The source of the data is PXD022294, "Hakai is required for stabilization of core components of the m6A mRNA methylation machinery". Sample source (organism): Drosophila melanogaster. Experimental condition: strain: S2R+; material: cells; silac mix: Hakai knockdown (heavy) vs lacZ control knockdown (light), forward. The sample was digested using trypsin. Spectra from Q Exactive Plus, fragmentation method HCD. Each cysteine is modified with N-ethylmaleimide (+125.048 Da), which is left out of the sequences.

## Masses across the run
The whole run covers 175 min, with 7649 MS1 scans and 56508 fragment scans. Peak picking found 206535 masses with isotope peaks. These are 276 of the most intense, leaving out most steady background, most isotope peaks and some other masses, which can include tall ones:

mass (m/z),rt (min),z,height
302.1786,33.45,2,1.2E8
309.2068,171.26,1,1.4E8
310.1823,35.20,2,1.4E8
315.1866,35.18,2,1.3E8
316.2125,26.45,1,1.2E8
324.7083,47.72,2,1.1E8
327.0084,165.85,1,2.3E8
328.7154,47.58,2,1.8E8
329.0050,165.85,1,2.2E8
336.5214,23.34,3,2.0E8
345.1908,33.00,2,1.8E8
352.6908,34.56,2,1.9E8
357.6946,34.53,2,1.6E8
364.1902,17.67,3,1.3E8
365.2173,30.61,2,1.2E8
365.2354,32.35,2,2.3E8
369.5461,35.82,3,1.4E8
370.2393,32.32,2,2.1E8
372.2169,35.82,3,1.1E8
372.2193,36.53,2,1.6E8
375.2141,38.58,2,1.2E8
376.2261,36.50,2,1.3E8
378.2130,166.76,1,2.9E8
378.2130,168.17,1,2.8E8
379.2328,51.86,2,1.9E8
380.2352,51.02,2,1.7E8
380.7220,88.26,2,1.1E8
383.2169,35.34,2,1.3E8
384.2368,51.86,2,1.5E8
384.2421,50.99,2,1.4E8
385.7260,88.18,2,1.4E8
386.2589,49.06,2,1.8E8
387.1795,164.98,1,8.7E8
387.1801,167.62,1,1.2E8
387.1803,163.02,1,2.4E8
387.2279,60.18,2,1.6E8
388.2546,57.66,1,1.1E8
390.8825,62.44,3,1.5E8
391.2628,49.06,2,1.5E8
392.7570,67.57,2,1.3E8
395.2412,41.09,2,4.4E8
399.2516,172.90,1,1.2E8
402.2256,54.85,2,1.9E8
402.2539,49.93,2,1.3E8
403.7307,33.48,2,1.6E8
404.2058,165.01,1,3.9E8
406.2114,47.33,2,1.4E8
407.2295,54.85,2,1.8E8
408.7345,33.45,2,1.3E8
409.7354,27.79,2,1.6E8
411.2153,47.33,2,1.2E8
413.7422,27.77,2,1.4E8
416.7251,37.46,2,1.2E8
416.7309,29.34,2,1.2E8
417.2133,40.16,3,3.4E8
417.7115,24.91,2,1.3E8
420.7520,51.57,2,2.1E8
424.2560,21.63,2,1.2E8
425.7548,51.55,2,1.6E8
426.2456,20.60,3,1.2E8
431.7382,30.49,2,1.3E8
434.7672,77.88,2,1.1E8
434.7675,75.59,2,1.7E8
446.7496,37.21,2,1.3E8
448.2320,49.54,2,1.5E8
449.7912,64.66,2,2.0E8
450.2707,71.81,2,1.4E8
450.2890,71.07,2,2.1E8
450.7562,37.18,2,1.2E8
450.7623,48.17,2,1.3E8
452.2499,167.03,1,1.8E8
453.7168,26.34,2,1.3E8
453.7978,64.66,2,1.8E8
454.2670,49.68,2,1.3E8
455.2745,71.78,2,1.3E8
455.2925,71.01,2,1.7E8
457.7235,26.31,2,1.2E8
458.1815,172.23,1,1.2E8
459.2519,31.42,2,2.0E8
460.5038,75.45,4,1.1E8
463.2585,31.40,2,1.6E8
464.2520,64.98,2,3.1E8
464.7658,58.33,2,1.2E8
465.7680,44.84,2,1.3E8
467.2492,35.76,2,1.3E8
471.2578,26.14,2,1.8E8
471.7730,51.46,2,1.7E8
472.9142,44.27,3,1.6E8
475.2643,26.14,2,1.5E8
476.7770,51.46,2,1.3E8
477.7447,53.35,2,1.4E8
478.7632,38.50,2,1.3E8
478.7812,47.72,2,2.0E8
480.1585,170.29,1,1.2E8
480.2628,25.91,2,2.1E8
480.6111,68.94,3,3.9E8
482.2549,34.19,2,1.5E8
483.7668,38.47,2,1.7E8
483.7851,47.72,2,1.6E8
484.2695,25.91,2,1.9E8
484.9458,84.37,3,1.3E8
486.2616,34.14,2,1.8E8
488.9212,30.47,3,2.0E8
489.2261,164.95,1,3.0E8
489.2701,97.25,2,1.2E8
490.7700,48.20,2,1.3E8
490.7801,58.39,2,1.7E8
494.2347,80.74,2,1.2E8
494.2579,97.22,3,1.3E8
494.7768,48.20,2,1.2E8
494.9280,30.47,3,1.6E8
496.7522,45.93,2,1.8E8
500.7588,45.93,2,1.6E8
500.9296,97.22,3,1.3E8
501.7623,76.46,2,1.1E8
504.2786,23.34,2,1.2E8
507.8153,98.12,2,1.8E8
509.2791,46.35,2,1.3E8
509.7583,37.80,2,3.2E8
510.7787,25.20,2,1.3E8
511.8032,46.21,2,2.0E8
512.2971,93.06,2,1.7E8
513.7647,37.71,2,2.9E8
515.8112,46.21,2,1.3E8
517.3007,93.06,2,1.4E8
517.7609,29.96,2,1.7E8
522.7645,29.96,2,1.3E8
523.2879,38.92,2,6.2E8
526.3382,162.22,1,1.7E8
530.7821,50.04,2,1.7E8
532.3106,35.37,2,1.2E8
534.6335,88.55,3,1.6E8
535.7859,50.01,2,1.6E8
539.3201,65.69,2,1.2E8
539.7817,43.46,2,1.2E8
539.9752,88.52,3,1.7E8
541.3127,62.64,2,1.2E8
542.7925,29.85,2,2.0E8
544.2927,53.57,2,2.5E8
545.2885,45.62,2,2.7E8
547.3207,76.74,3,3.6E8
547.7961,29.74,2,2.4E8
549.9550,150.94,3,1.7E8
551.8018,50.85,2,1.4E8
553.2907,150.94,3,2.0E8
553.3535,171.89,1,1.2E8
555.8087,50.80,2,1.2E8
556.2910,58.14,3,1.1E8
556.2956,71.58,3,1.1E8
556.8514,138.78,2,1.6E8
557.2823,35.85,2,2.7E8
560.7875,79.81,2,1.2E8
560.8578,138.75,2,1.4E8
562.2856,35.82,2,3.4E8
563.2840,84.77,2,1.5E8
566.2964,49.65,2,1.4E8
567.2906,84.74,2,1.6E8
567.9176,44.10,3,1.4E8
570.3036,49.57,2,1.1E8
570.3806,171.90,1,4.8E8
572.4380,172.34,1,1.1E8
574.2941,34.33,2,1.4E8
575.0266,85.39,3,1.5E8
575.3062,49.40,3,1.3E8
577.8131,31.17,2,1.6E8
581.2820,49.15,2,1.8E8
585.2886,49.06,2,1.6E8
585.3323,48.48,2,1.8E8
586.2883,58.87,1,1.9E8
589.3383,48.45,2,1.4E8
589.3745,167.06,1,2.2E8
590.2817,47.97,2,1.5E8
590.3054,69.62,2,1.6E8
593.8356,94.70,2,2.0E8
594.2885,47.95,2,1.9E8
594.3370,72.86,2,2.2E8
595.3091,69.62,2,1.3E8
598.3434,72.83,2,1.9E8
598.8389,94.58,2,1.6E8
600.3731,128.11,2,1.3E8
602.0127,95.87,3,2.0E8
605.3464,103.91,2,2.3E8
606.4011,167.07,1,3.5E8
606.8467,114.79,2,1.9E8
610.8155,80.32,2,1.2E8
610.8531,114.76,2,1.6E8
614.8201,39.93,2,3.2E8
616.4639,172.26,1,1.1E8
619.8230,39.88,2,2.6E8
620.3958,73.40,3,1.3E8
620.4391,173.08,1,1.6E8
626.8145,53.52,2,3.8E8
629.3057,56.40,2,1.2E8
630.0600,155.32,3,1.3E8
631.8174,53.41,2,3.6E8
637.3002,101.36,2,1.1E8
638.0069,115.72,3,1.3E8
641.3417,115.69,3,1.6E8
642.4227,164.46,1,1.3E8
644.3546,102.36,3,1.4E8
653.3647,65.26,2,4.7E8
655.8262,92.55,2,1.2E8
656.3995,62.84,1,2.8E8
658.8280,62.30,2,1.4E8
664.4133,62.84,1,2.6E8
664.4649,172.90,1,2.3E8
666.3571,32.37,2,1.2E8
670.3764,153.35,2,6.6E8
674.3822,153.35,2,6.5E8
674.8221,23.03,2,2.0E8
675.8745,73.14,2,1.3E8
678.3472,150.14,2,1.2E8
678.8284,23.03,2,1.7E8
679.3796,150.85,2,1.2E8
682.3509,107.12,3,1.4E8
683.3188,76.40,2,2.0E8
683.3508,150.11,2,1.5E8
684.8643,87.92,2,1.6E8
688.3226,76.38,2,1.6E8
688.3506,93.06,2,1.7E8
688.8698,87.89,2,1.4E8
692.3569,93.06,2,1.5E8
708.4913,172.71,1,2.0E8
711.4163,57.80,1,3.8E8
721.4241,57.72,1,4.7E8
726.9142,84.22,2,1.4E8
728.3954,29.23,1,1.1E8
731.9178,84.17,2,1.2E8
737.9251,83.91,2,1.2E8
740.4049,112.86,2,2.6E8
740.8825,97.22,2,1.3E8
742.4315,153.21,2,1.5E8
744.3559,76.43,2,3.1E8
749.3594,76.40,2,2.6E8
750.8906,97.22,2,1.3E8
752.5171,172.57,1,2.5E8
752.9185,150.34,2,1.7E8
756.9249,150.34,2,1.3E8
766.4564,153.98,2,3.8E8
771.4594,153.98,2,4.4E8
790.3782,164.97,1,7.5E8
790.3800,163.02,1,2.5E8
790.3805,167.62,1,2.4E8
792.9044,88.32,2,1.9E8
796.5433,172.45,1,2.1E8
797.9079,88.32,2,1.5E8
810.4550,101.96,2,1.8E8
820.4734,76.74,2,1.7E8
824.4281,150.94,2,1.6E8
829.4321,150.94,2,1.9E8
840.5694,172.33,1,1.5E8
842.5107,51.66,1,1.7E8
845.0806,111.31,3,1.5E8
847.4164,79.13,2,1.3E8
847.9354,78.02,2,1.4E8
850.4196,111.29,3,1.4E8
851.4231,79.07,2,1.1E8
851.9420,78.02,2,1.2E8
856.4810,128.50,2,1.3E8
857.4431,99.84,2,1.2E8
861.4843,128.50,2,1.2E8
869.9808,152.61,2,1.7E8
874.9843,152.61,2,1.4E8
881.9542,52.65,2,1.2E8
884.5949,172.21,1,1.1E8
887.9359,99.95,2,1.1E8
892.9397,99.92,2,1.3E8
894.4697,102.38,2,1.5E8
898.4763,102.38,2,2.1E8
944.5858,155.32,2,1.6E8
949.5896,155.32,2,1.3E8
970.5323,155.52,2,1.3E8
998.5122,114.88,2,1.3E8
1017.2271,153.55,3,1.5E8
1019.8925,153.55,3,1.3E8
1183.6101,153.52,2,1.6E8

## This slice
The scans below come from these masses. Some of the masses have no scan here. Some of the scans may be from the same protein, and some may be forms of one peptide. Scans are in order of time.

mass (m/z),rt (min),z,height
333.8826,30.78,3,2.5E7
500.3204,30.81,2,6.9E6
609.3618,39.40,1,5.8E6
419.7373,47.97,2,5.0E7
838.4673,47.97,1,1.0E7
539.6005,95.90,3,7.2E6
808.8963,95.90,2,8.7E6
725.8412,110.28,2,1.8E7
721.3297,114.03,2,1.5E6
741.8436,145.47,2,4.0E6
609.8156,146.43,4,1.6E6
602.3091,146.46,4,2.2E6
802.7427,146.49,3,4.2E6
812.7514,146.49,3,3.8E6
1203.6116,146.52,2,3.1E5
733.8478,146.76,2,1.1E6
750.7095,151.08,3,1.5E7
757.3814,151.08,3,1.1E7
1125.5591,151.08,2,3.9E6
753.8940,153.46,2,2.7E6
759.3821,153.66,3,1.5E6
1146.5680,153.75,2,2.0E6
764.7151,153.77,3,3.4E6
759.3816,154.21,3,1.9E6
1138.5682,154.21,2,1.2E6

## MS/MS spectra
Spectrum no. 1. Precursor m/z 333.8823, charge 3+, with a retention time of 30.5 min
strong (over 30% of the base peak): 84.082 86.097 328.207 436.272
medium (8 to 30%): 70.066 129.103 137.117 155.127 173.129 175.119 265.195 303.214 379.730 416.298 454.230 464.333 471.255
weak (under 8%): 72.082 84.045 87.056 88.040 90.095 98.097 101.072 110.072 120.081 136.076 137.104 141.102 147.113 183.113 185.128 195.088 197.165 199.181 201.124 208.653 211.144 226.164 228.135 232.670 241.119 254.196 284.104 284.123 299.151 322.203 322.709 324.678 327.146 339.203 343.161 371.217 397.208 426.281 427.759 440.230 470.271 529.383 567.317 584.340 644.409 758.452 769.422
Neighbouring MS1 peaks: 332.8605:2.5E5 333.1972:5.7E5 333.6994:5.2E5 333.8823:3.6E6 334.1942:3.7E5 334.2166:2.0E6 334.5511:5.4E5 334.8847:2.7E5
Best hit: KLNDLIKR
Match probability: 0.99
Marked peaks:
84.08 immonium K-NH3
86.10 immonium L/I
87.06 immonium N
88.04 immonium D
175.12 y1+
208.65 y3++
228.14 internal LN
265.20 y4++
303.21 y2+
322.71 y5++
328.21 parent-NH3+++
339.20 b3-NH3+
343.16 internal LND
371.22 y6-NH3++
379.73 y6++
416.30 y3+
427.76 y7-NH3++
436.27 y7++
454.23 b4-NH3+
471.26 b4+
529.38 y4+
567.32 b5-NH3+
584.34 b5+
644.41 y5+
758.45 y6+

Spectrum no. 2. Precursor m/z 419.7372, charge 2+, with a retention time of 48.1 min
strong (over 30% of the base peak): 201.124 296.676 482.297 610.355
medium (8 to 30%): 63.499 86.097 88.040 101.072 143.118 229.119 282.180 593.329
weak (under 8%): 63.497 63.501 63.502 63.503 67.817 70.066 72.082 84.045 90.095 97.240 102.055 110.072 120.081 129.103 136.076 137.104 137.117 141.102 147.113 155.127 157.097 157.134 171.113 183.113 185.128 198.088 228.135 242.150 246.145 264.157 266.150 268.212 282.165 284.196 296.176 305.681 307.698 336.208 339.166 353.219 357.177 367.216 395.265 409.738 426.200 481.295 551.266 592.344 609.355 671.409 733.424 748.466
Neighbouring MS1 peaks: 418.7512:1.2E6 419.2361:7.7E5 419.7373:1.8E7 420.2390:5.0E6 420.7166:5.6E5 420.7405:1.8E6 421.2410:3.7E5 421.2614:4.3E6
Best hit: DLQSLPR[Label:13C(6)15N(4)]
Match probability: 0.99
Marked peaks:
70.07 immonium P
84.05 immonium Q-NH3
86.10 immonium L/I
88.04 a1+
101.07 immonium Q
185.13 y1+
201.12 a2+
229.12 b2+
242.15 internal LQ
282.18 y2+
296.68 y5-H2O++
305.68 y5++
339.17 b3-H2O+
353.22 y6-H2O++
357.18 b3+
395.27 y3+
426.20 b4-H2O+
482.30 y4+
592.34 y5-H2O+
593.33 y5-NH3+
610.36 y5+

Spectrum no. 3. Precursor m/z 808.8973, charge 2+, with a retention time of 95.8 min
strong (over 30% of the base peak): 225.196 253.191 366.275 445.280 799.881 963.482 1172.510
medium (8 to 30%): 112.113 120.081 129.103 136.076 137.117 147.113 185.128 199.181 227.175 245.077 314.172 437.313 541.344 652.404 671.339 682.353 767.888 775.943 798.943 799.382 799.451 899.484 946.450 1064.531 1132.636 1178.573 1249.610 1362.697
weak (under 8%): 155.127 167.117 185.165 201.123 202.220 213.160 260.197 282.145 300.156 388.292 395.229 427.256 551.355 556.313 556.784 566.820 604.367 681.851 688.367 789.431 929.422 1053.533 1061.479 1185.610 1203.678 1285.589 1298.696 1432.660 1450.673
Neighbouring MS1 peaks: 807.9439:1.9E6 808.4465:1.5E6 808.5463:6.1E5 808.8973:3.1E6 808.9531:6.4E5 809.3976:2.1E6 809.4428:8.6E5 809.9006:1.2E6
Best hit: R[Label:13C(6)15N(4)]LFEDEEQDLFR[Label:13C(6)15N(4)]
Match probability: 0.99
Marked peaks:
120.08 immonium F
167.12 y1-H2O+
185.13 y1+
445.28 y3+
556.31 b4+
671.34 b5+
688.37 y5+
929.42 b7+
946.45 y7+
1061.48 y8+
1172.51 b9+
1285.59 b10+
1432.66 b11+
1450.67 y11+

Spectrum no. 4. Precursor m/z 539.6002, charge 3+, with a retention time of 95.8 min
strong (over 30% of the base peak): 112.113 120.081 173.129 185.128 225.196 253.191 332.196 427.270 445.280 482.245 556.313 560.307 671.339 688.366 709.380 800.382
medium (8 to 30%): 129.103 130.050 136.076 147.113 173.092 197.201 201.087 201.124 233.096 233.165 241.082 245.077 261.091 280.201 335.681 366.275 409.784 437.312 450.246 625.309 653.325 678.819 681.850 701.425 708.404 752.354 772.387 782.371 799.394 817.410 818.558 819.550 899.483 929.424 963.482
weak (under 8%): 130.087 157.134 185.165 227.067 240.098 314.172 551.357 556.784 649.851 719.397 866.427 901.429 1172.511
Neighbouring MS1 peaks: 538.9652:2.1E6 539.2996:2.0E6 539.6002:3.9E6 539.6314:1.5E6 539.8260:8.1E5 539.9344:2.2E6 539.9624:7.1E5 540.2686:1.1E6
The same neutral mass as scan 3, in a different charge state and at about the same time. The peaks in common include scan 3's b4+, b5+, b7+, b9+, y1+, y3+ and y5+.
Best hit: R[Label:13C(6)15N(4)]LFEDEEQDLFR[Label:13C(6)15N(4)]
Match probability: 0.99
Marked peaks:
120.08 immonium F
185.13 y1+
227.07 internal ED-H2O
245.08 internal ED
280.20 b2+
332.20 y2+
335.68 y5-H2O++
427.27 b3+
445.28 y3+
556.31 b4+
560.31 y4+
653.33 b5-H2O+
671.34 b5+
688.37 y5+
772.39 a6+
782.37 b6-H2O+
799.39 y6-H2O+
800.38 b6+
817.41 y6+
901.43 a7+
929.42 b7+
1172.51 b9+

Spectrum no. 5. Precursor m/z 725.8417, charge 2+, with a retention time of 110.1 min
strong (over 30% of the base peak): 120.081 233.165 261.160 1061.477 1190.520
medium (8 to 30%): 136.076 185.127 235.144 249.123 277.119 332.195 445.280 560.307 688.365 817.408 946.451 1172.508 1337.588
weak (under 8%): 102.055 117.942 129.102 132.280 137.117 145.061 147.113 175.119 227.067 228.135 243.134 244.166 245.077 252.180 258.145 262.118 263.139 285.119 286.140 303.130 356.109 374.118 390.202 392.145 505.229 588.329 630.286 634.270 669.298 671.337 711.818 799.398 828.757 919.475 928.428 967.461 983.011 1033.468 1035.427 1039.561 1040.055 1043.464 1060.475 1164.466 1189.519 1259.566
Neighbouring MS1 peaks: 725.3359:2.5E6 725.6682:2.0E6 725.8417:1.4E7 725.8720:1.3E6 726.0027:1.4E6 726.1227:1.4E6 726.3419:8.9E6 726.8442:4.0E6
Compared with scan 4, the neutral mass is about 166.11 Da lighter. The peaks in common include that scan's y1+, y2+, y3+, y4+, y5+ and y6+. Shifted by that mass: that scan's b3+ to 261.16 (b2+ here), b4+ to 390.20 (b3+ here), b5+ to 505.23 (b4+ here), b6+ to 634.27 (b5+ here).
Best hit: LFEDEEQDLFR[Label:13C(6)15N(4)]
Match probability: 0.99
Marked peaks:
102.06 immonium E
120.08 immonium F
185.13 y1+
227.07 internal ED-H2O
233.17 a2+
245.08 internal ED
249.12 internal FE-CO
261.16 b2+
277.12 internal FE
332.20 y2+
356.11 internal EDE-H2O
374.12 internal EDE
390.20 b3+
392.15 internal FED
445.28 y3+
505.23 b4+
560.31 y4+
634.27 b5+
669.30 y10++
671.34 y5-NH3+
688.37 y5+
799.40 y6-H2O+
817.41 y6+
946.45 y7+
1043.46 y8-H2O+
1061.48 y8+
1172.51 y9-H2O+
1190.52 y9+
1337.59 y10+

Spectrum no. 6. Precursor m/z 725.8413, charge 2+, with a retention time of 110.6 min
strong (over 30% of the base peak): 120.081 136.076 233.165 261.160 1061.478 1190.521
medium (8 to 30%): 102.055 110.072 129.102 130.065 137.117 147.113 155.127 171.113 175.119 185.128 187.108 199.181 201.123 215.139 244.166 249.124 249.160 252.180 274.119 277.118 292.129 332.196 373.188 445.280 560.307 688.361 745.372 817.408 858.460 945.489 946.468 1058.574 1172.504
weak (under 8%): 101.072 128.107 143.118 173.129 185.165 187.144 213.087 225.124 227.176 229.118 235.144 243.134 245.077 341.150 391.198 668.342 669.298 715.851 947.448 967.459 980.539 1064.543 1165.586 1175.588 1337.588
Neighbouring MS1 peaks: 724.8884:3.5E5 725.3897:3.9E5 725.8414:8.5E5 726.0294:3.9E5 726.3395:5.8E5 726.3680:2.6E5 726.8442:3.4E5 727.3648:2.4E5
The same precursor as scan 5 and at about the same time. The peaks in common include scan 5's y3+, y4+, y5+, y6+, y8+, y9+, y10+ and y10++.
Best hit: LFEDEEQDLFR[Label:13C(6)15N(4)]
Match probability: 0.99
Marked peaks:
101.07 immonium Q
102.06 immonium E
120.08 immonium F
185.13 y1+
201.12 internal DL-CO
229.12 internal DL
233.17 a2+
245.08 internal ED
249.12 internal FE-CO
261.16 b2+
277.12 internal FE
332.20 y2+
445.28 y3+
560.31 y4+
669.30 y10++
688.36 y5+
817.41 y6+
1061.48 y8+
1172.50 y9-H2O+
1190.52 y9+
1337.59 y10+

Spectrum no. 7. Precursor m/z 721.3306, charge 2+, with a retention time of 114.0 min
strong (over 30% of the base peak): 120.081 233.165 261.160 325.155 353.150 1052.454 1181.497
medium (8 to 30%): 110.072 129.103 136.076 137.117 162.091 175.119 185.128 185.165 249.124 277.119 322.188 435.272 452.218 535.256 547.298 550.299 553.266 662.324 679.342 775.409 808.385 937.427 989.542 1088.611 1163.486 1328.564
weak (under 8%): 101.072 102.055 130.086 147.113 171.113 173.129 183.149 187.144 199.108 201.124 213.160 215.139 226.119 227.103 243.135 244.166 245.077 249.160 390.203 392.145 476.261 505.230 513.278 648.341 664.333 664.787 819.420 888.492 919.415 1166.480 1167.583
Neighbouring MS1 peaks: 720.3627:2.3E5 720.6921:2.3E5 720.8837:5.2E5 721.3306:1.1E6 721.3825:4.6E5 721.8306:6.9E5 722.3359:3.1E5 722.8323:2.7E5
Relative to scan 6, the neutral mass is about 9.02 Da lighter. Recurring here: that scan's b2+. Moved by the same mass: that scan's y5+ to 679.34, y6+ to 808.39, y8+ to 1052.45, y9+ to 1181.50, y10+ to 1328.56.
Best hit: LFEDEEQ[Deamidated]DLFR
Match probability: 0.99
Marked peaks:
102.06 immonium E
120.08 immonium F
175.12 y1+
233.17 a2+
245.08 internal ED
249.12 internal FE-CO
261.16 b2+
277.12 internal FE
322.19 y2+
390.20 b3+
392.15 internal FED
435.27 y3+
505.23 b4+
550.30 y4+
664.79 y10++
679.34 y5+
808.39 y6+
919.42 y7-H2O+
937.43 y7+
1052.45 y8+
1163.49 y9-H2O+
1181.50 y9+
1328.56 y10+

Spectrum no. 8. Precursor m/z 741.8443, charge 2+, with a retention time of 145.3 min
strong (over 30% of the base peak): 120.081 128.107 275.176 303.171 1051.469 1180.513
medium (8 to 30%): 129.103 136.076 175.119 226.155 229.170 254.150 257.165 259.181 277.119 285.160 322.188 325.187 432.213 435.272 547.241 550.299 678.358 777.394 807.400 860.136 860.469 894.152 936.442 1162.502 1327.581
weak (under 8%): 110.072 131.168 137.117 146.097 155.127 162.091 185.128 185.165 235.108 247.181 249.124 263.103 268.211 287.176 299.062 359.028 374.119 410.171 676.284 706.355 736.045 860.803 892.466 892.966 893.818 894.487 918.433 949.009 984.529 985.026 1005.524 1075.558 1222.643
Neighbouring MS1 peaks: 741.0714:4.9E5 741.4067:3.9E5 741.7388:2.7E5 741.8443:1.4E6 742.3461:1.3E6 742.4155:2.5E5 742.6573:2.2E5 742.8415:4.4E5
Compared with scan 7, this peptide measures about 41.03 Da heavier. The peaks in common include that scan's y1+, y2+, y3+ and y4+.
Best hit: [Acetyl]-LFEDEEQDLFR
Match probability: 0.85
Runners-up: other - 0.15
Marked peaks:
120.08 immonium F
128.11 a1+
175.12 y1+
249.12 internal FE-CO
275.18 a2+
277.12 internal FE
285.16 b2-H2O+
303.17 b2+
322.19 y2+
374.12 internal EDE
432.21 b3+
435.27 y3+
547.24 b4+
550.30 y4+
676.28 b5+
678.36 y5+
807.40 y6+
918.43 y7-H2O+
936.44 y7+
1051.47 y8+
1162.50 y9-H2O+
1180.51 y9+
1327.58 y10+

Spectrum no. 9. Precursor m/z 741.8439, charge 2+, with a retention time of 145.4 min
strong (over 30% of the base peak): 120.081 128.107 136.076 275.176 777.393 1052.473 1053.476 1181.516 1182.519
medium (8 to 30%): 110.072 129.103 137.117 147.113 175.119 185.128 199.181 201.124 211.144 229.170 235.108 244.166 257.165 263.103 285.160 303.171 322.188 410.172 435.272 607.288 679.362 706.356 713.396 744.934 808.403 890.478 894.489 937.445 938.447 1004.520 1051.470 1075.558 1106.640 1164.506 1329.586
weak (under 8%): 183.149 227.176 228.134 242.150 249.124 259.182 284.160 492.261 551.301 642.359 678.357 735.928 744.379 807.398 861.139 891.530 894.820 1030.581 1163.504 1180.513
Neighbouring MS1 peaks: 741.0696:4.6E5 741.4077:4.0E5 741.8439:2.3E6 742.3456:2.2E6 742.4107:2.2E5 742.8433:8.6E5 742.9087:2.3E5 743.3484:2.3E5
Same precursor as scan 8 and at about the same time. The peaks in common include that scan's b2+, y1+, y2+, y3+, y5+, y6+, y8+ and y9+.
Best hit: [Acetyl]-LFEDEEQDLFR
Match probability: 0.65
Runners-up: other - 0.35
Marked peaks:
120.08 immonium F
128.11 a1+
175.12 y1+
275.18 a2+
285.16 b2-H2O+
303.17 b2+
322.19 y2+
435.27 y3+
678.36 y5+
807.40 y6+
1051.47 y8+
1180.51 y9+

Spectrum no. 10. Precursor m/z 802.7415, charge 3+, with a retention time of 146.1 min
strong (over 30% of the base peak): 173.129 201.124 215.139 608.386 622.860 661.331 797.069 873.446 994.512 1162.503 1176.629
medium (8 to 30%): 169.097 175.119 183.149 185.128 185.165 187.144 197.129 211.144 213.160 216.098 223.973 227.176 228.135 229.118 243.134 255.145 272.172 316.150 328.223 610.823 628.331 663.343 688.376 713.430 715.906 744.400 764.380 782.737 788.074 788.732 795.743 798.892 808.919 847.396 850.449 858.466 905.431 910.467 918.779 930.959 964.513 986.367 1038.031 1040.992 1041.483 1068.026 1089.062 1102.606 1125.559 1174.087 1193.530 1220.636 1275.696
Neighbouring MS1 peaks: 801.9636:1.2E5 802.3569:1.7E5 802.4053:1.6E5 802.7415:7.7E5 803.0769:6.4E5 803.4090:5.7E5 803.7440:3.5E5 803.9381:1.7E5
Best hit: RLFEDEEQDLFRDLQSLPR
Match probability: 0.99
Marked peaks:
175.12 y1+
228.14 y4-NH3++
255.15 y2-NH3+
272.17 y2+
622.86 y10++
661.33 b5+
713.43 y6+
744.40 y12++
797.07 parent-NH3+++
808.92 y13++
847.40 b13++
873.45 y14++
930.96 y15++
1068.03 b17++
1125.56 y18++
1162.50 b9+

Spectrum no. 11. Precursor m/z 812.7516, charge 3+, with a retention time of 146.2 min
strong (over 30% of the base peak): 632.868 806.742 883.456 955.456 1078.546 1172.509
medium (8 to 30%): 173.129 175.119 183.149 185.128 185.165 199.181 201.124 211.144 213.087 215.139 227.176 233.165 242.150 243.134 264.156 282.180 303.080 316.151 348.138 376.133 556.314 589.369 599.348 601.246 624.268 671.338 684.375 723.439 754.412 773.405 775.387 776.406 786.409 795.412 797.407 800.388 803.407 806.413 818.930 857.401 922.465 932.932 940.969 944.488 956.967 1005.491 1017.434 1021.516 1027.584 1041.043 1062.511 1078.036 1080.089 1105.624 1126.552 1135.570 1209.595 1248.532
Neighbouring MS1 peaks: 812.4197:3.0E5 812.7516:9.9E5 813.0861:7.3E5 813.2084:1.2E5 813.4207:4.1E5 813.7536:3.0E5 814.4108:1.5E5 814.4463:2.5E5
Relative to scan 3, this peptide measures about 819.45 Da heavier. Shared peaks include scan 3's b4+, b5+, b9+ and y1+.
Best hit: R[Label:13C(6)15N(4)]LFEDEEQDLFR[Label:13C(6)15N(4)]DLQSLPR[Label:13C(6)15N(4)]
Match probability: 0.99
Marked peaks:
173.13 internal SL-CO
183.15 internal LP-CO
185.13 y1+
201.12 internal SL
211.14 internal LP
242.15 internal LQ
282.18 y2+
556.31 b4+
632.87 y10++
671.34 b5+
723.44 y6+
754.41 y12++
800.39 b6+
806.74 parent-H2O+++
818.93 y13++
857.40 b13++
883.46 y14++
940.97 y15++
1005.49 y16++
1078.04 b17++
1078.55 b17++ isotope
1126.55 b18++
1135.57 y18++
1172.51 b9+

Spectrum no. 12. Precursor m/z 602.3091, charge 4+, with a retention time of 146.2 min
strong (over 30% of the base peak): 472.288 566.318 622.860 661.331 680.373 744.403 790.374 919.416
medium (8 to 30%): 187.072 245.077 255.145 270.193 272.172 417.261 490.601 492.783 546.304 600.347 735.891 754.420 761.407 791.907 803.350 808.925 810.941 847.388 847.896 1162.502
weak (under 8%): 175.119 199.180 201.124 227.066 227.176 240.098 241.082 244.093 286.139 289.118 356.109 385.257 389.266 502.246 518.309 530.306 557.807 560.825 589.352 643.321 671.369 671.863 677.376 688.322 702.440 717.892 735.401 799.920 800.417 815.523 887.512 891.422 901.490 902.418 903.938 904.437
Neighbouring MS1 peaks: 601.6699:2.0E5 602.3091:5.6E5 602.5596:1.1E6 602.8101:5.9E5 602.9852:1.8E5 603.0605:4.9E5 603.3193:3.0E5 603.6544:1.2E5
The same neutral mass as scan 10, in a different charge state and at about the same time. Shared peaks include scan 10's b5+, b9+, b13++, y1+, y2+, y10++, y12++ and y13++.
Best hit: RLFEDEEQDLFRDLQSLPR
Match probability: 0.99
Marked peaks:
175.12 y1+
201.12 internal SL
227.07 internal ED-H2O
244.09 internal QD
245.08 internal ED
255.15 y2-NH3+
270.19 b2+
272.17 y2+
385.26 y3+
389.27 a3+
417.26 b3+
472.29 y4+
492.78 y8++
518.31 a4+
546.30 b4+
557.81 y9-NH3++
566.32 y9++
600.35 y5+
622.86 y10++
643.32 b5-H2O+
661.33 b5+
671.37 y11-H2O++
671.86 y11-NH3++
680.37 y11++
735.40 y12-H2O++
735.89 y12-NH3++
744.40 y12++
790.37 b6+
799.92 y13-H2O++
800.42 y13-NH3++
808.93 y13++
847.39 b13++
847.90 b13++ isotope
891.42 a7+
903.94 b14++
904.44 b14++ isotope
919.42 b7+
1162.50 b9+

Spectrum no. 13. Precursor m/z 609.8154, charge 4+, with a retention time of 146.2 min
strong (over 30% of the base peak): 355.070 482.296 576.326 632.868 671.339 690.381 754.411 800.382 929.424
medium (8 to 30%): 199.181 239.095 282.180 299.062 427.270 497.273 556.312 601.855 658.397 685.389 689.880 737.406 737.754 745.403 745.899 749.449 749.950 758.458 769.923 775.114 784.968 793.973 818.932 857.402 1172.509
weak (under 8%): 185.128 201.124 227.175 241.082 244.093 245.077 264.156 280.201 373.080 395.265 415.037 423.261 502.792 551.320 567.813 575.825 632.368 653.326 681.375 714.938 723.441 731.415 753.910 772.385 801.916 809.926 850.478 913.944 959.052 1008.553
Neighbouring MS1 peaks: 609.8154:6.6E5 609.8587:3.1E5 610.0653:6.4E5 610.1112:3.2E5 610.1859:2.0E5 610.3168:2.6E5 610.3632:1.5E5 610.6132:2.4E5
Same neutral mass as scan 11, in a different charge state and at about the same time. Shared peaks include that scan's b9+, b13++, y1+, y2+, y6+, y10++, y12++ and y13++.
Best hit: R[Label:13C(6)15N(4)]LFEDEEQDLFR[Label:13C(6)15N(4)]DLQSLPR[Label:13C(6)15N(4)]
Match probability: 0.99
Marked peaks:
185.13 y1+
201.12 internal SL
244.09 internal QD
245.08 internal ED
280.20 b2+
282.18 y2+
395.27 y3+
427.27 b3+
482.30 y4+
502.79 y8++
556.31 b4+
567.81 y9-NH3++
576.33 y9++
632.87 y10++
653.33 b5-H2O+
671.34 b5+
681.38 y11-H2O++
690.38 y11++
723.44 y6+
745.40 y12-H2O++
745.90 y12-NH3++
754.41 y12++
772.39 a6+
800.38 b6+
809.93 y13-H2O++
818.93 y13++
857.40 b13++
913.94 b14++
929.42 b7+
1172.51 b9+

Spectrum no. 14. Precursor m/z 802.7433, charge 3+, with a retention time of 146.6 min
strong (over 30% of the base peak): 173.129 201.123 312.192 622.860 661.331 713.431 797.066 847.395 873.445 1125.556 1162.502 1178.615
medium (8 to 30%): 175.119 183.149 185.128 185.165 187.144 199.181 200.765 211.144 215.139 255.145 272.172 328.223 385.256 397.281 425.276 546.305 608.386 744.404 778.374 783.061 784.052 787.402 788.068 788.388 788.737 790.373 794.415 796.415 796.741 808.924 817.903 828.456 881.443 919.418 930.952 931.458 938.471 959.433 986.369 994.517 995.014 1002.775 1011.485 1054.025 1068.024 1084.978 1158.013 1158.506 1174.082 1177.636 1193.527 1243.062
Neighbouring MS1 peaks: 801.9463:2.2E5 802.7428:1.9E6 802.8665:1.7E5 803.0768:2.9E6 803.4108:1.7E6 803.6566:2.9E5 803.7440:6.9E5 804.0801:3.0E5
Same neutral mass as scan 12, in a different charge state and at about the same time. Recurring here: scan 12's b9+, b13++, y1+, y2+, y3+, y10++, y12++ and y13++.
Best hit: RLFEDEEQDLFRDLQSLPR
Match probability: 0.99
Marked peaks:
173.13 internal SL-CO
175.12 y1+
183.15 internal LP-CO
201.12 internal SL
211.14 internal LP
255.15 y2-NH3+
272.17 y2+
385.26 y3+
546.31 b4+
622.86 y10++
661.33 b5+
713.43 y6+
744.40 y12++
790.37 b6+
796.74 parent-H2O+++
797.07 parent-NH3+++
808.92 y13++
828.46 y7+
847.40 b13++
873.45 y14++
919.42 b7+
930.95 y15++
931.46 y15++ isotope
1011.49 b16++
1068.02 b17++
1125.56 y18++
1162.50 b9+

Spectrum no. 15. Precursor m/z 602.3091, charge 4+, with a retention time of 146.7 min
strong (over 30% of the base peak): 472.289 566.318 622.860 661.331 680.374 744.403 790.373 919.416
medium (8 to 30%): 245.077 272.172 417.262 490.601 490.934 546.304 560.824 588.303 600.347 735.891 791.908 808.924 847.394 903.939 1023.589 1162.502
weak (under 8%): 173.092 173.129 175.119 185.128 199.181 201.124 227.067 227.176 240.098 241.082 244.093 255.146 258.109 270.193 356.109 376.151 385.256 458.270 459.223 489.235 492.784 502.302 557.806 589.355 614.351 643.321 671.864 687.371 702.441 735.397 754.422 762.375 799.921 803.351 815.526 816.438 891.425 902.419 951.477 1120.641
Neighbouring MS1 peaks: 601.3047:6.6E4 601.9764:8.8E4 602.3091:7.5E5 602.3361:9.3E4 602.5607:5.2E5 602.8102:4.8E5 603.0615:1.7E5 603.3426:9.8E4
The same precursor as scan 12 and at about the same time. Shared peaks include that scan's y4+, y5+, y8++, y9++, y10++, y11++, y12++ and y13++.
Best hit: RLFEDEEQDLFRDLQSLPR
Match probability: 0.99
Marked peaks:
173.13 internal SL-CO
175.12 y1+
201.12 internal SL
227.07 internal ED-H2O
240.10 internal EQ-H2O
244.09 internal QD
245.08 internal ED
255.15 y2-NH3+
258.11 internal EQ
270.19 b2+
272.17 y2+
385.26 y3+
417.26 b3+
472.29 y4+
492.78 y8++
546.30 b4+
557.81 y9-NH3++
566.32 y9++
600.35 y5+
614.35 y10-NH3++
622.86 y10++
643.32 b5-H2O+
661.33 b5+
671.86 y11-NH3++
680.37 y11++
735.40 y12-H2O++
735.89 y12-NH3++
744.40 y12++
762.38 a6+
790.37 b6+
799.92 y13-H2O++
808.92 y13++
847.39 b13++
891.43 a7+
903.94 b14++
919.42 b7+
1162.50 b9+

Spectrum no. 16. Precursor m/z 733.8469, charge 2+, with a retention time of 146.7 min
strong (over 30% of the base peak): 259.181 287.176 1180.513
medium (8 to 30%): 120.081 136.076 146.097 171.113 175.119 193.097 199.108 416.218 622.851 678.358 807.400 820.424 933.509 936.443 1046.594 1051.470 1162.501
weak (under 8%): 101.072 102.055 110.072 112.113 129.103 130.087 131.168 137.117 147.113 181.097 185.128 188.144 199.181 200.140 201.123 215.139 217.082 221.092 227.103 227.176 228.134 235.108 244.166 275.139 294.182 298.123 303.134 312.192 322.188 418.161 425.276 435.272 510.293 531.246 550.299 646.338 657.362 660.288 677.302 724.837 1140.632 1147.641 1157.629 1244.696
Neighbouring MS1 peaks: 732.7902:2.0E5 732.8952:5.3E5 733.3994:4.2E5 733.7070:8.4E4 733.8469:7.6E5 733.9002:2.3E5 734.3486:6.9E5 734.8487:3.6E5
Best hit: [Delta:H(2)C(2)]-LFEDEEQDLFR
Match probability: 0.40
Runners-up: other - 0.60
Marked peaks:
101.07 immonium Q
102.06 immonium E
112.11 a1+
120.08 immonium F
175.12 y1+
259.18 a2+
287.18 b2+
322.19 y2+
416.22 b3+
435.27 y3+
531.25 b4+
550.30 y4+
660.29 b5+
678.36 y5+
724.84 parent-H2O++
807.40 y6+
936.44 y7+
1051.47 y8+
1162.50 y9-H2O+
1180.51 y9+

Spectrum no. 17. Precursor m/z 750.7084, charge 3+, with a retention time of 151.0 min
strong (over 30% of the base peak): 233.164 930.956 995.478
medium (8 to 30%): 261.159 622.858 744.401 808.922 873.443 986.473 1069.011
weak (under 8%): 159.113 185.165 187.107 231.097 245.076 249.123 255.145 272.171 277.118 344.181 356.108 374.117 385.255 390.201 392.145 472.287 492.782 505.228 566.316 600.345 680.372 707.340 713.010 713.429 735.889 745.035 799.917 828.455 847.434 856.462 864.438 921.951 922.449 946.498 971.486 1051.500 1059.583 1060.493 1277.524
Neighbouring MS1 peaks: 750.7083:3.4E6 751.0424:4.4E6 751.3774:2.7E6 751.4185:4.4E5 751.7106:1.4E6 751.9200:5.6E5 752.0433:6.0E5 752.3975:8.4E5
Against scan 10, the neutral mass is about 156.10 Da lighter. Shared peaks include that scan's y2+, y6+, y10++, y12++, y13++, y14++ and y15++. Shifted by that mass: that scan's b5+ to 505.23 (b4+ here).
Best hit: LFEDEEQDLFRDLQSLPR
Match probability: 0.99
Marked peaks:
233.16 a2+
245.08 internal ED
249.12 internal FE-CO
255.15 y2-NH3+
261.16 b2+
272.17 y2+
277.12 internal FE
356.11 internal EDE-H2O
374.12 internal EDE
385.26 y3+
390.20 b3+
392.15 internal FED
472.29 y4+
492.78 y8++
505.23 b4+
566.32 y9++
600.35 y5+
622.86 y10++
680.37 y11++
713.01 y17+++
713.43 y6+
735.89 y12-NH3++
744.40 y12++
745.04 parent-NH3+++
799.92 y13-H2O++
808.92 y13++
828.46 y7+
864.44 y14-H2O++
873.44 y14++
921.95 y15-H2O++
922.45 y15-NH3++
930.96 y15++
986.47 y16-H2O++
995.48 y16++
1060.49 y17-NH3++
1069.01 y17++

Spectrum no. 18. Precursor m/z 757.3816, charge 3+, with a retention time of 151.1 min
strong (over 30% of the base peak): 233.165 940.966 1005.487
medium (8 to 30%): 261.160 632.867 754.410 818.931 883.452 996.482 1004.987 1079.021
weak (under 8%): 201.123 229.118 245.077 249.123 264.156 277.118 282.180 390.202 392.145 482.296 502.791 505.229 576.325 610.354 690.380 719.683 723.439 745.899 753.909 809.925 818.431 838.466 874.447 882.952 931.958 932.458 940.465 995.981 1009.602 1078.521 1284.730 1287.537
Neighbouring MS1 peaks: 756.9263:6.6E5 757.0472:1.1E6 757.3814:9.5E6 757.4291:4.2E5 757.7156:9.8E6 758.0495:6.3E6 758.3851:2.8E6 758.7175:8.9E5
Compared with scan 17, this peptide measures about 20.02 Da heavier. The peaks in common include scan 17's b2+, b3+ and b4+. Shifted by that mass, divided by the ion's charge: scan 17's y8++ to 502.79, y9++ to 576.33, y10++ to 632.87, y11++ to 690.38, y12++ to 754.41.
Best hit: LFEDEEQDLFR[Label:13C(6)15N(4)]DLQSLPR[Label:13C(6)15N(4)]
Match probability: 0.99
Marked peaks:
201.12 internal SL
229.12 internal DL
233.17 a2+
245.08 internal ED
249.12 internal FE-CO
261.16 b2+
277.12 internal FE
282.18 y2+
390.20 b3+
392.15 internal FED
482.30 y4+
502.79 y8++
505.23 b4+
576.33 y9++
610.35 y5+
632.87 y10++
690.38 y11++
719.68 y17+++
723.44 y6+
745.90 y12-NH3++
754.41 y12++
809.93 y13-H2O++
818.93 y13++
838.47 y7+
874.45 y14-H2O++
883.45 y14++
931.96 y15-H2O++
932.46 y15-NH3++
940.97 y15++
996.48 y16-H2O++
1005.49 y16++
1079.02 y17++

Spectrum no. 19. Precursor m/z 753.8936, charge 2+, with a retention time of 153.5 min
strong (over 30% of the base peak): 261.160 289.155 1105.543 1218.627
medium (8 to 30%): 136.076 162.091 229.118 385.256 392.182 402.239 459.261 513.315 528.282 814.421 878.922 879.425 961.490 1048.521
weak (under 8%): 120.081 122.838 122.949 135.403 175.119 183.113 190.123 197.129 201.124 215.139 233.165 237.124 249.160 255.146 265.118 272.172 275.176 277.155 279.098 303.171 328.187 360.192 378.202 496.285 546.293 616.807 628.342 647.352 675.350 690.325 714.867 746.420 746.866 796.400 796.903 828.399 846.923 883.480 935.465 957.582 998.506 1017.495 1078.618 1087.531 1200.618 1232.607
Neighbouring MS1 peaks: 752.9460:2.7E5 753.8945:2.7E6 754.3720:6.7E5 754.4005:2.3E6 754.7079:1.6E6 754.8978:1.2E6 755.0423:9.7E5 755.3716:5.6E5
Best hit: [Delta:H(2)C(2)]-VYIGSFWDQPLR
Match probability: 0.75
Runners-up: other - 0.25
Marked peaks:
120.08 immonium F
136.08 immonium Y
175.12 y1+
249.16 internal YI-CO
261.16 a2+
277.16 internal YI
289.16 b2+
385.26 y3+
402.24 b3+
459.26 b4+
496.29 y4-NH3+
513.32 y4+
528.28 b5-H2O+
546.29 b5+
628.34 y5+
675.35 b6-H2O+
814.42 y6+
961.49 y7+
1048.52 y8+
1087.53 y9-H2O+
1105.54 y9+
1200.62 y10-H2O+
1218.63 y10+

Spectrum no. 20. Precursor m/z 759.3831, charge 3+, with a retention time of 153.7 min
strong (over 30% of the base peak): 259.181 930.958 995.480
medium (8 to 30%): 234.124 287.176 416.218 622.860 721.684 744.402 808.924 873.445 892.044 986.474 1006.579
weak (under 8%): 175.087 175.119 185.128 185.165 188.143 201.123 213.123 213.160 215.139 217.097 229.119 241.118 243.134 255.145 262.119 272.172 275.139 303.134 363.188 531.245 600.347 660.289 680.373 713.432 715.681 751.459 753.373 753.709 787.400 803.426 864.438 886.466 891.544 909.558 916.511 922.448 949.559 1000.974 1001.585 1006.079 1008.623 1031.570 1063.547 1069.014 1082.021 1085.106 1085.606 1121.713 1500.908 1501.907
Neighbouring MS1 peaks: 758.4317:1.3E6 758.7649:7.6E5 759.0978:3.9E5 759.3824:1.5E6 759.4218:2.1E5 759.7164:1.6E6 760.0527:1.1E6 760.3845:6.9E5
Against scan 17, the neutral mass is about 26.02 Da heavier. The peaks in common include that scan's y10++, y11++, y12++, y13++, y14++, y15++, y16++ and y17++. Shifted by that mass: scan 17's b2+ to 287.18, b3+ to 416.22, b4+ to 531.25.
Best hit: [Delta:H(2)C(2)]-LFEDEEQDLFRDLQSLPR
Match probability: 0.80
Runners-up: other - 0.20
Marked peaks:
175.12 y1+
201.12 internal SL
229.12 internal DL
255.15 y2-NH3+
259.18 a2+
272.17 y2+
287.18 b2+
416.22 b3+
531.25 b4+
600.35 y5+
622.86 y10++
660.29 b5+
680.37 y11++
713.43 y6+
744.40 y12++
753.37 parent-H2O+++
753.71 parent-NH3+++
808.92 y13++
864.44 y14-H2O++
873.45 y14++
922.45 y15-NH3++
930.96 y15++
986.47 y16-H2O++
995.48 y16++
1069.01 y17++

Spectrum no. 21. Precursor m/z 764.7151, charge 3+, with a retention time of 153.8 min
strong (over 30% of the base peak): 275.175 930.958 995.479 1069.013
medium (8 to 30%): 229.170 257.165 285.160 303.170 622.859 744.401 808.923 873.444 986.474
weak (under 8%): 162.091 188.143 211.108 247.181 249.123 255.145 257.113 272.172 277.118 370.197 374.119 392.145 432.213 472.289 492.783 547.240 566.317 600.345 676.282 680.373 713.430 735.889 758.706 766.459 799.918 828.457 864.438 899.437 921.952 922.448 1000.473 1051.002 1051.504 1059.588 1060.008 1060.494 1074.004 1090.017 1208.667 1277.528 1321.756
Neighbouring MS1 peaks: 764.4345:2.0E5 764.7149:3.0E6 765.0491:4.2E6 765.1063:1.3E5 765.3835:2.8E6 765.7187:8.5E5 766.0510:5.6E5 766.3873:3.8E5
Against scan 17, the neutral mass is about 42.02 Da heavier. Recurring here: scan 17's y10++, y11++, y12++, y13++, y14++, y15++, y16++ and y17++. Moved by the same mass: scan 17's b3+ to 432.21, b4+ to 547.24.
Best hit: [Acetyl]-LFEDEEQDLFRDLQSLPR
Match probability: 0.85
Runners-up: other - 0.15
Marked peaks:
249.12 internal FE-CO
255.15 y2-NH3+
272.17 y2+
275.18 a2+
277.12 internal FE
285.16 b2-H2O+
303.17 b2+
374.12 internal EDE
392.15 internal FED
432.21 b3+
472.29 y4+
492.78 y8++
547.24 b4+
566.32 y9++
600.35 y5+
622.86 y10++
676.28 b5+
680.37 y11++
713.43 y6+
735.89 y12-NH3++
744.40 y12++
758.71 parent-H2O+++
799.92 y13-H2O++
808.92 y13++
828.46 y7+
864.44 y14-H2O++
873.44 y14++
921.95 y15-H2O++
922.45 y15-NH3++
930.96 y15++
986.47 y16-H2O++
995.48 y16++
1060.01 y17-H2O++
1060.49 y17-NH3++
1069.01 y17++

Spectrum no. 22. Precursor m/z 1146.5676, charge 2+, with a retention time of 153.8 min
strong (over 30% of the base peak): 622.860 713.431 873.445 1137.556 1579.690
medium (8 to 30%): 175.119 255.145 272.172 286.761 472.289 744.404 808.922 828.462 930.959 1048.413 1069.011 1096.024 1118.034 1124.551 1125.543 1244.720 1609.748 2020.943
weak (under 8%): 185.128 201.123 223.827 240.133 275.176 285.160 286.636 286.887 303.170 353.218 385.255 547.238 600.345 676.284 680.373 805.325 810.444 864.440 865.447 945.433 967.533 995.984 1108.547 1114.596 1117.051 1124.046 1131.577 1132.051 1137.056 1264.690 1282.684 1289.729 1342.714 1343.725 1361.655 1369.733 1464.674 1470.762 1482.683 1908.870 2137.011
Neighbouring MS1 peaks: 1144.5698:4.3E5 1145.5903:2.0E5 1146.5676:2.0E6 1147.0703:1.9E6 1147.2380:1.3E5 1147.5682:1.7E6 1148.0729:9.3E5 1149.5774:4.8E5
Same neutral mass as scan 21, at another charge and at about the same time. Shared peaks include scan 21's y7+, y10++, y11++, y12++, y13++, y14++, y15++ and y17++.
Best hit: [Acetyl]-LFEDEEQDLFRDLQSLPR
Match probability: 0.80
Runners-up: other - 0.20
Marked peaks:
175.12 y1+
201.12 internal SL
255.15 y2-NH3+
272.17 y2+
275.18 a2+
285.16 b2-H2O+
303.17 b2+
385.26 y3+
472.29 y4+
547.24 b4+
600.35 y5+
622.86 y10++
676.28 b5+
680.37 y11++
713.43 y6+
744.40 y12++
805.33 b6+
808.92 y13++
810.44 y7-H2O+
828.46 y7+
864.44 y14-H2O++
873.45 y14++
930.96 y15++
945.43 b15-H2O++
967.53 y8-NH3+
1048.41 b8+
1069.01 y17++
1114.60 y9-NH3+
1137.56 parent-H2O++
1244.72 y10+
1342.71 y11-NH3+
1343.73 y11-NH3+ isotope
1464.67 b11+
1470.76 y12-NH3+
1579.69 b12+
2020.94 b16+
2137.01 y17+

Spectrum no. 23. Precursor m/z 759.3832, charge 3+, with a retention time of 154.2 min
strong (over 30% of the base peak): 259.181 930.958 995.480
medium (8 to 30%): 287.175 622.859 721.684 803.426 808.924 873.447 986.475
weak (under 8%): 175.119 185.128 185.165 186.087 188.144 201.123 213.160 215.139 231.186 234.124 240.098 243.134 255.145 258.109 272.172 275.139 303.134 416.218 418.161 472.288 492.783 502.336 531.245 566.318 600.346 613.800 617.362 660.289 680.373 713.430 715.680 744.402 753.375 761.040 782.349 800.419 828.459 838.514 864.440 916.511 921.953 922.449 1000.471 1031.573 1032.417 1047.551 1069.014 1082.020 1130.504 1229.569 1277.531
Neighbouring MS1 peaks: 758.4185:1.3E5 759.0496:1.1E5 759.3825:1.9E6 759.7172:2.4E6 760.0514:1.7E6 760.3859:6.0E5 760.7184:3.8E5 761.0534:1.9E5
Relative to scan 17, this peptide measures about 26.02 Da heavier. The peaks in common include that scan's y10++, y11++, y12++, y13++, y14++, y15++, y16++ and y17++. Shifted by that mass: scan 17's b2+ to 287.18, b3+ to 416.22, b4+ to 531.25.
Best hit: [Delta:H(2)C(2)]-LFEDEEQDLFRDLQSLPR
Match probability: 0.85
Runners-up: other - 0.15
Marked peaks:
175.12 y1+
201.12 internal SL
240.10 internal EQ-H2O
255.15 y2-NH3+
258.11 internal EQ
259.18 a2+
272.17 y2+
287.18 b2+
416.22 b3+
472.29 y4+
492.78 y8++
531.25 b4+
566.32 y9++
600.35 y5+
622.86 y10++
660.29 b5+
680.37 y11++
713.43 y6+
744.40 y12++
753.38 parent-H2O+++
782.35 b12++
808.92 y13++
828.46 y7+
864.44 y14-H2O++
873.45 y14++
921.95 y15-H2O++
922.45 y15-NH3++
930.96 y15++
986.48 y16-H2O++
995.48 y16++
1032.42 b8+
1069.01 y17++

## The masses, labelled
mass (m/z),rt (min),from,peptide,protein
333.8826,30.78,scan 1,KLNDLIKR,Past1
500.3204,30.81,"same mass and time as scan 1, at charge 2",KLNDLIKR,Past1
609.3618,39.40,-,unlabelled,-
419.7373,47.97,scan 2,DLQSLPR[Label:13C(6)15N(4)],Past1
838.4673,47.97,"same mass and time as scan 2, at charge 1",DLQSLPR[Label:13C(6)15N(4)],Past1
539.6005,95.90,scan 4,R[Label:13C(6)15N(4)]LFEDEEQDLFR[Label:13C(6)15N(4)],Past1
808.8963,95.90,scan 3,R[Label:13C(6)15N(4)]LFEDEEQDLFR[Label:13C(6)15N(4)],Past1
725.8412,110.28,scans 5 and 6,LFEDEEQDLFR[Label:13C(6)15N(4)],Past1
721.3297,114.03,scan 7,LFEDEEQ[Deamidated]DLFR,Past1
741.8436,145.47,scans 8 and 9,[Acetyl]-LFEDEEQDLFR,Past1
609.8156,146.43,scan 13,R[Label:13C(6)15N(4)]LFEDEEQDLFR[Label:13C(6)15N(4)]DLQSLPR[Label:13C(6)15N(4)],Past1
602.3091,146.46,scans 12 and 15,RLFEDEEQDLFRDLQSLPR,Past1
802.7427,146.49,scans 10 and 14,RLFEDEEQDLFRDLQSLPR,Past1
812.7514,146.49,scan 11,R[Label:13C(6)15N(4)]LFEDEEQDLFR[Label:13C(6)15N(4)]DLQSLPR[Label:13C(6)15N(4)],Past1
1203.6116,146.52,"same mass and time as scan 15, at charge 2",RLFEDEEQDLFRDLQSLPR,Past1
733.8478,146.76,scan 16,[Delta:H(2)C(2)]-LFEDEEQDLFR (only a guess),"Past1, if the peptide is right"
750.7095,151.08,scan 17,LFEDEEQDLFRDLQSLPR,Past1
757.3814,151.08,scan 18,LFEDEEQDLFR[Label:13C(6)15N(4)]DLQSLPR[Label:13C(6)15N(4)],Past1
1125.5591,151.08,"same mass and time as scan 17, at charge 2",LFEDEEQDLFRDLQSLPR,Past1
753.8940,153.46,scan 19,[Delta:H(2)C(2)]-VYIGSFWDQPLR (uncertain),"Past1, if the peptide is right"
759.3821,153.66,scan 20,[Delta:H(2)C(2)]-LFEDEEQDLFRDLQSLPR (uncertain),"Past1, if the peptide is right"
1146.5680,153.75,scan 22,[Acetyl]-LFEDEEQDLFRDLQSLPR (uncertain),"Past1, if the peptide is right"
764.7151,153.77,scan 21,[Acetyl]-LFEDEEQDLFRDLQSLPR,Past1
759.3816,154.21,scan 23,[Delta:H(2)C(2)]-LFEDEEQDLFRDLQSLPR,Past1
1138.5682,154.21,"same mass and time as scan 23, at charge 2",[Delta:H(2)C(2)]-LFEDEEQDLFRDLQSLPR,Past1

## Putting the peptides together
- Scans 1, 2, 3, 4, 5, 6, 7, 8, 10, 11, 12, 13, 14, 15, 17, 18, 21 and 23: 6 peptides of AT21416p (Past1, Q8T8W3). These scans cover residues 272-290 and 296-303 of its 540 residues. Scans 9, 16, 19, 20 and 22 may belong here too.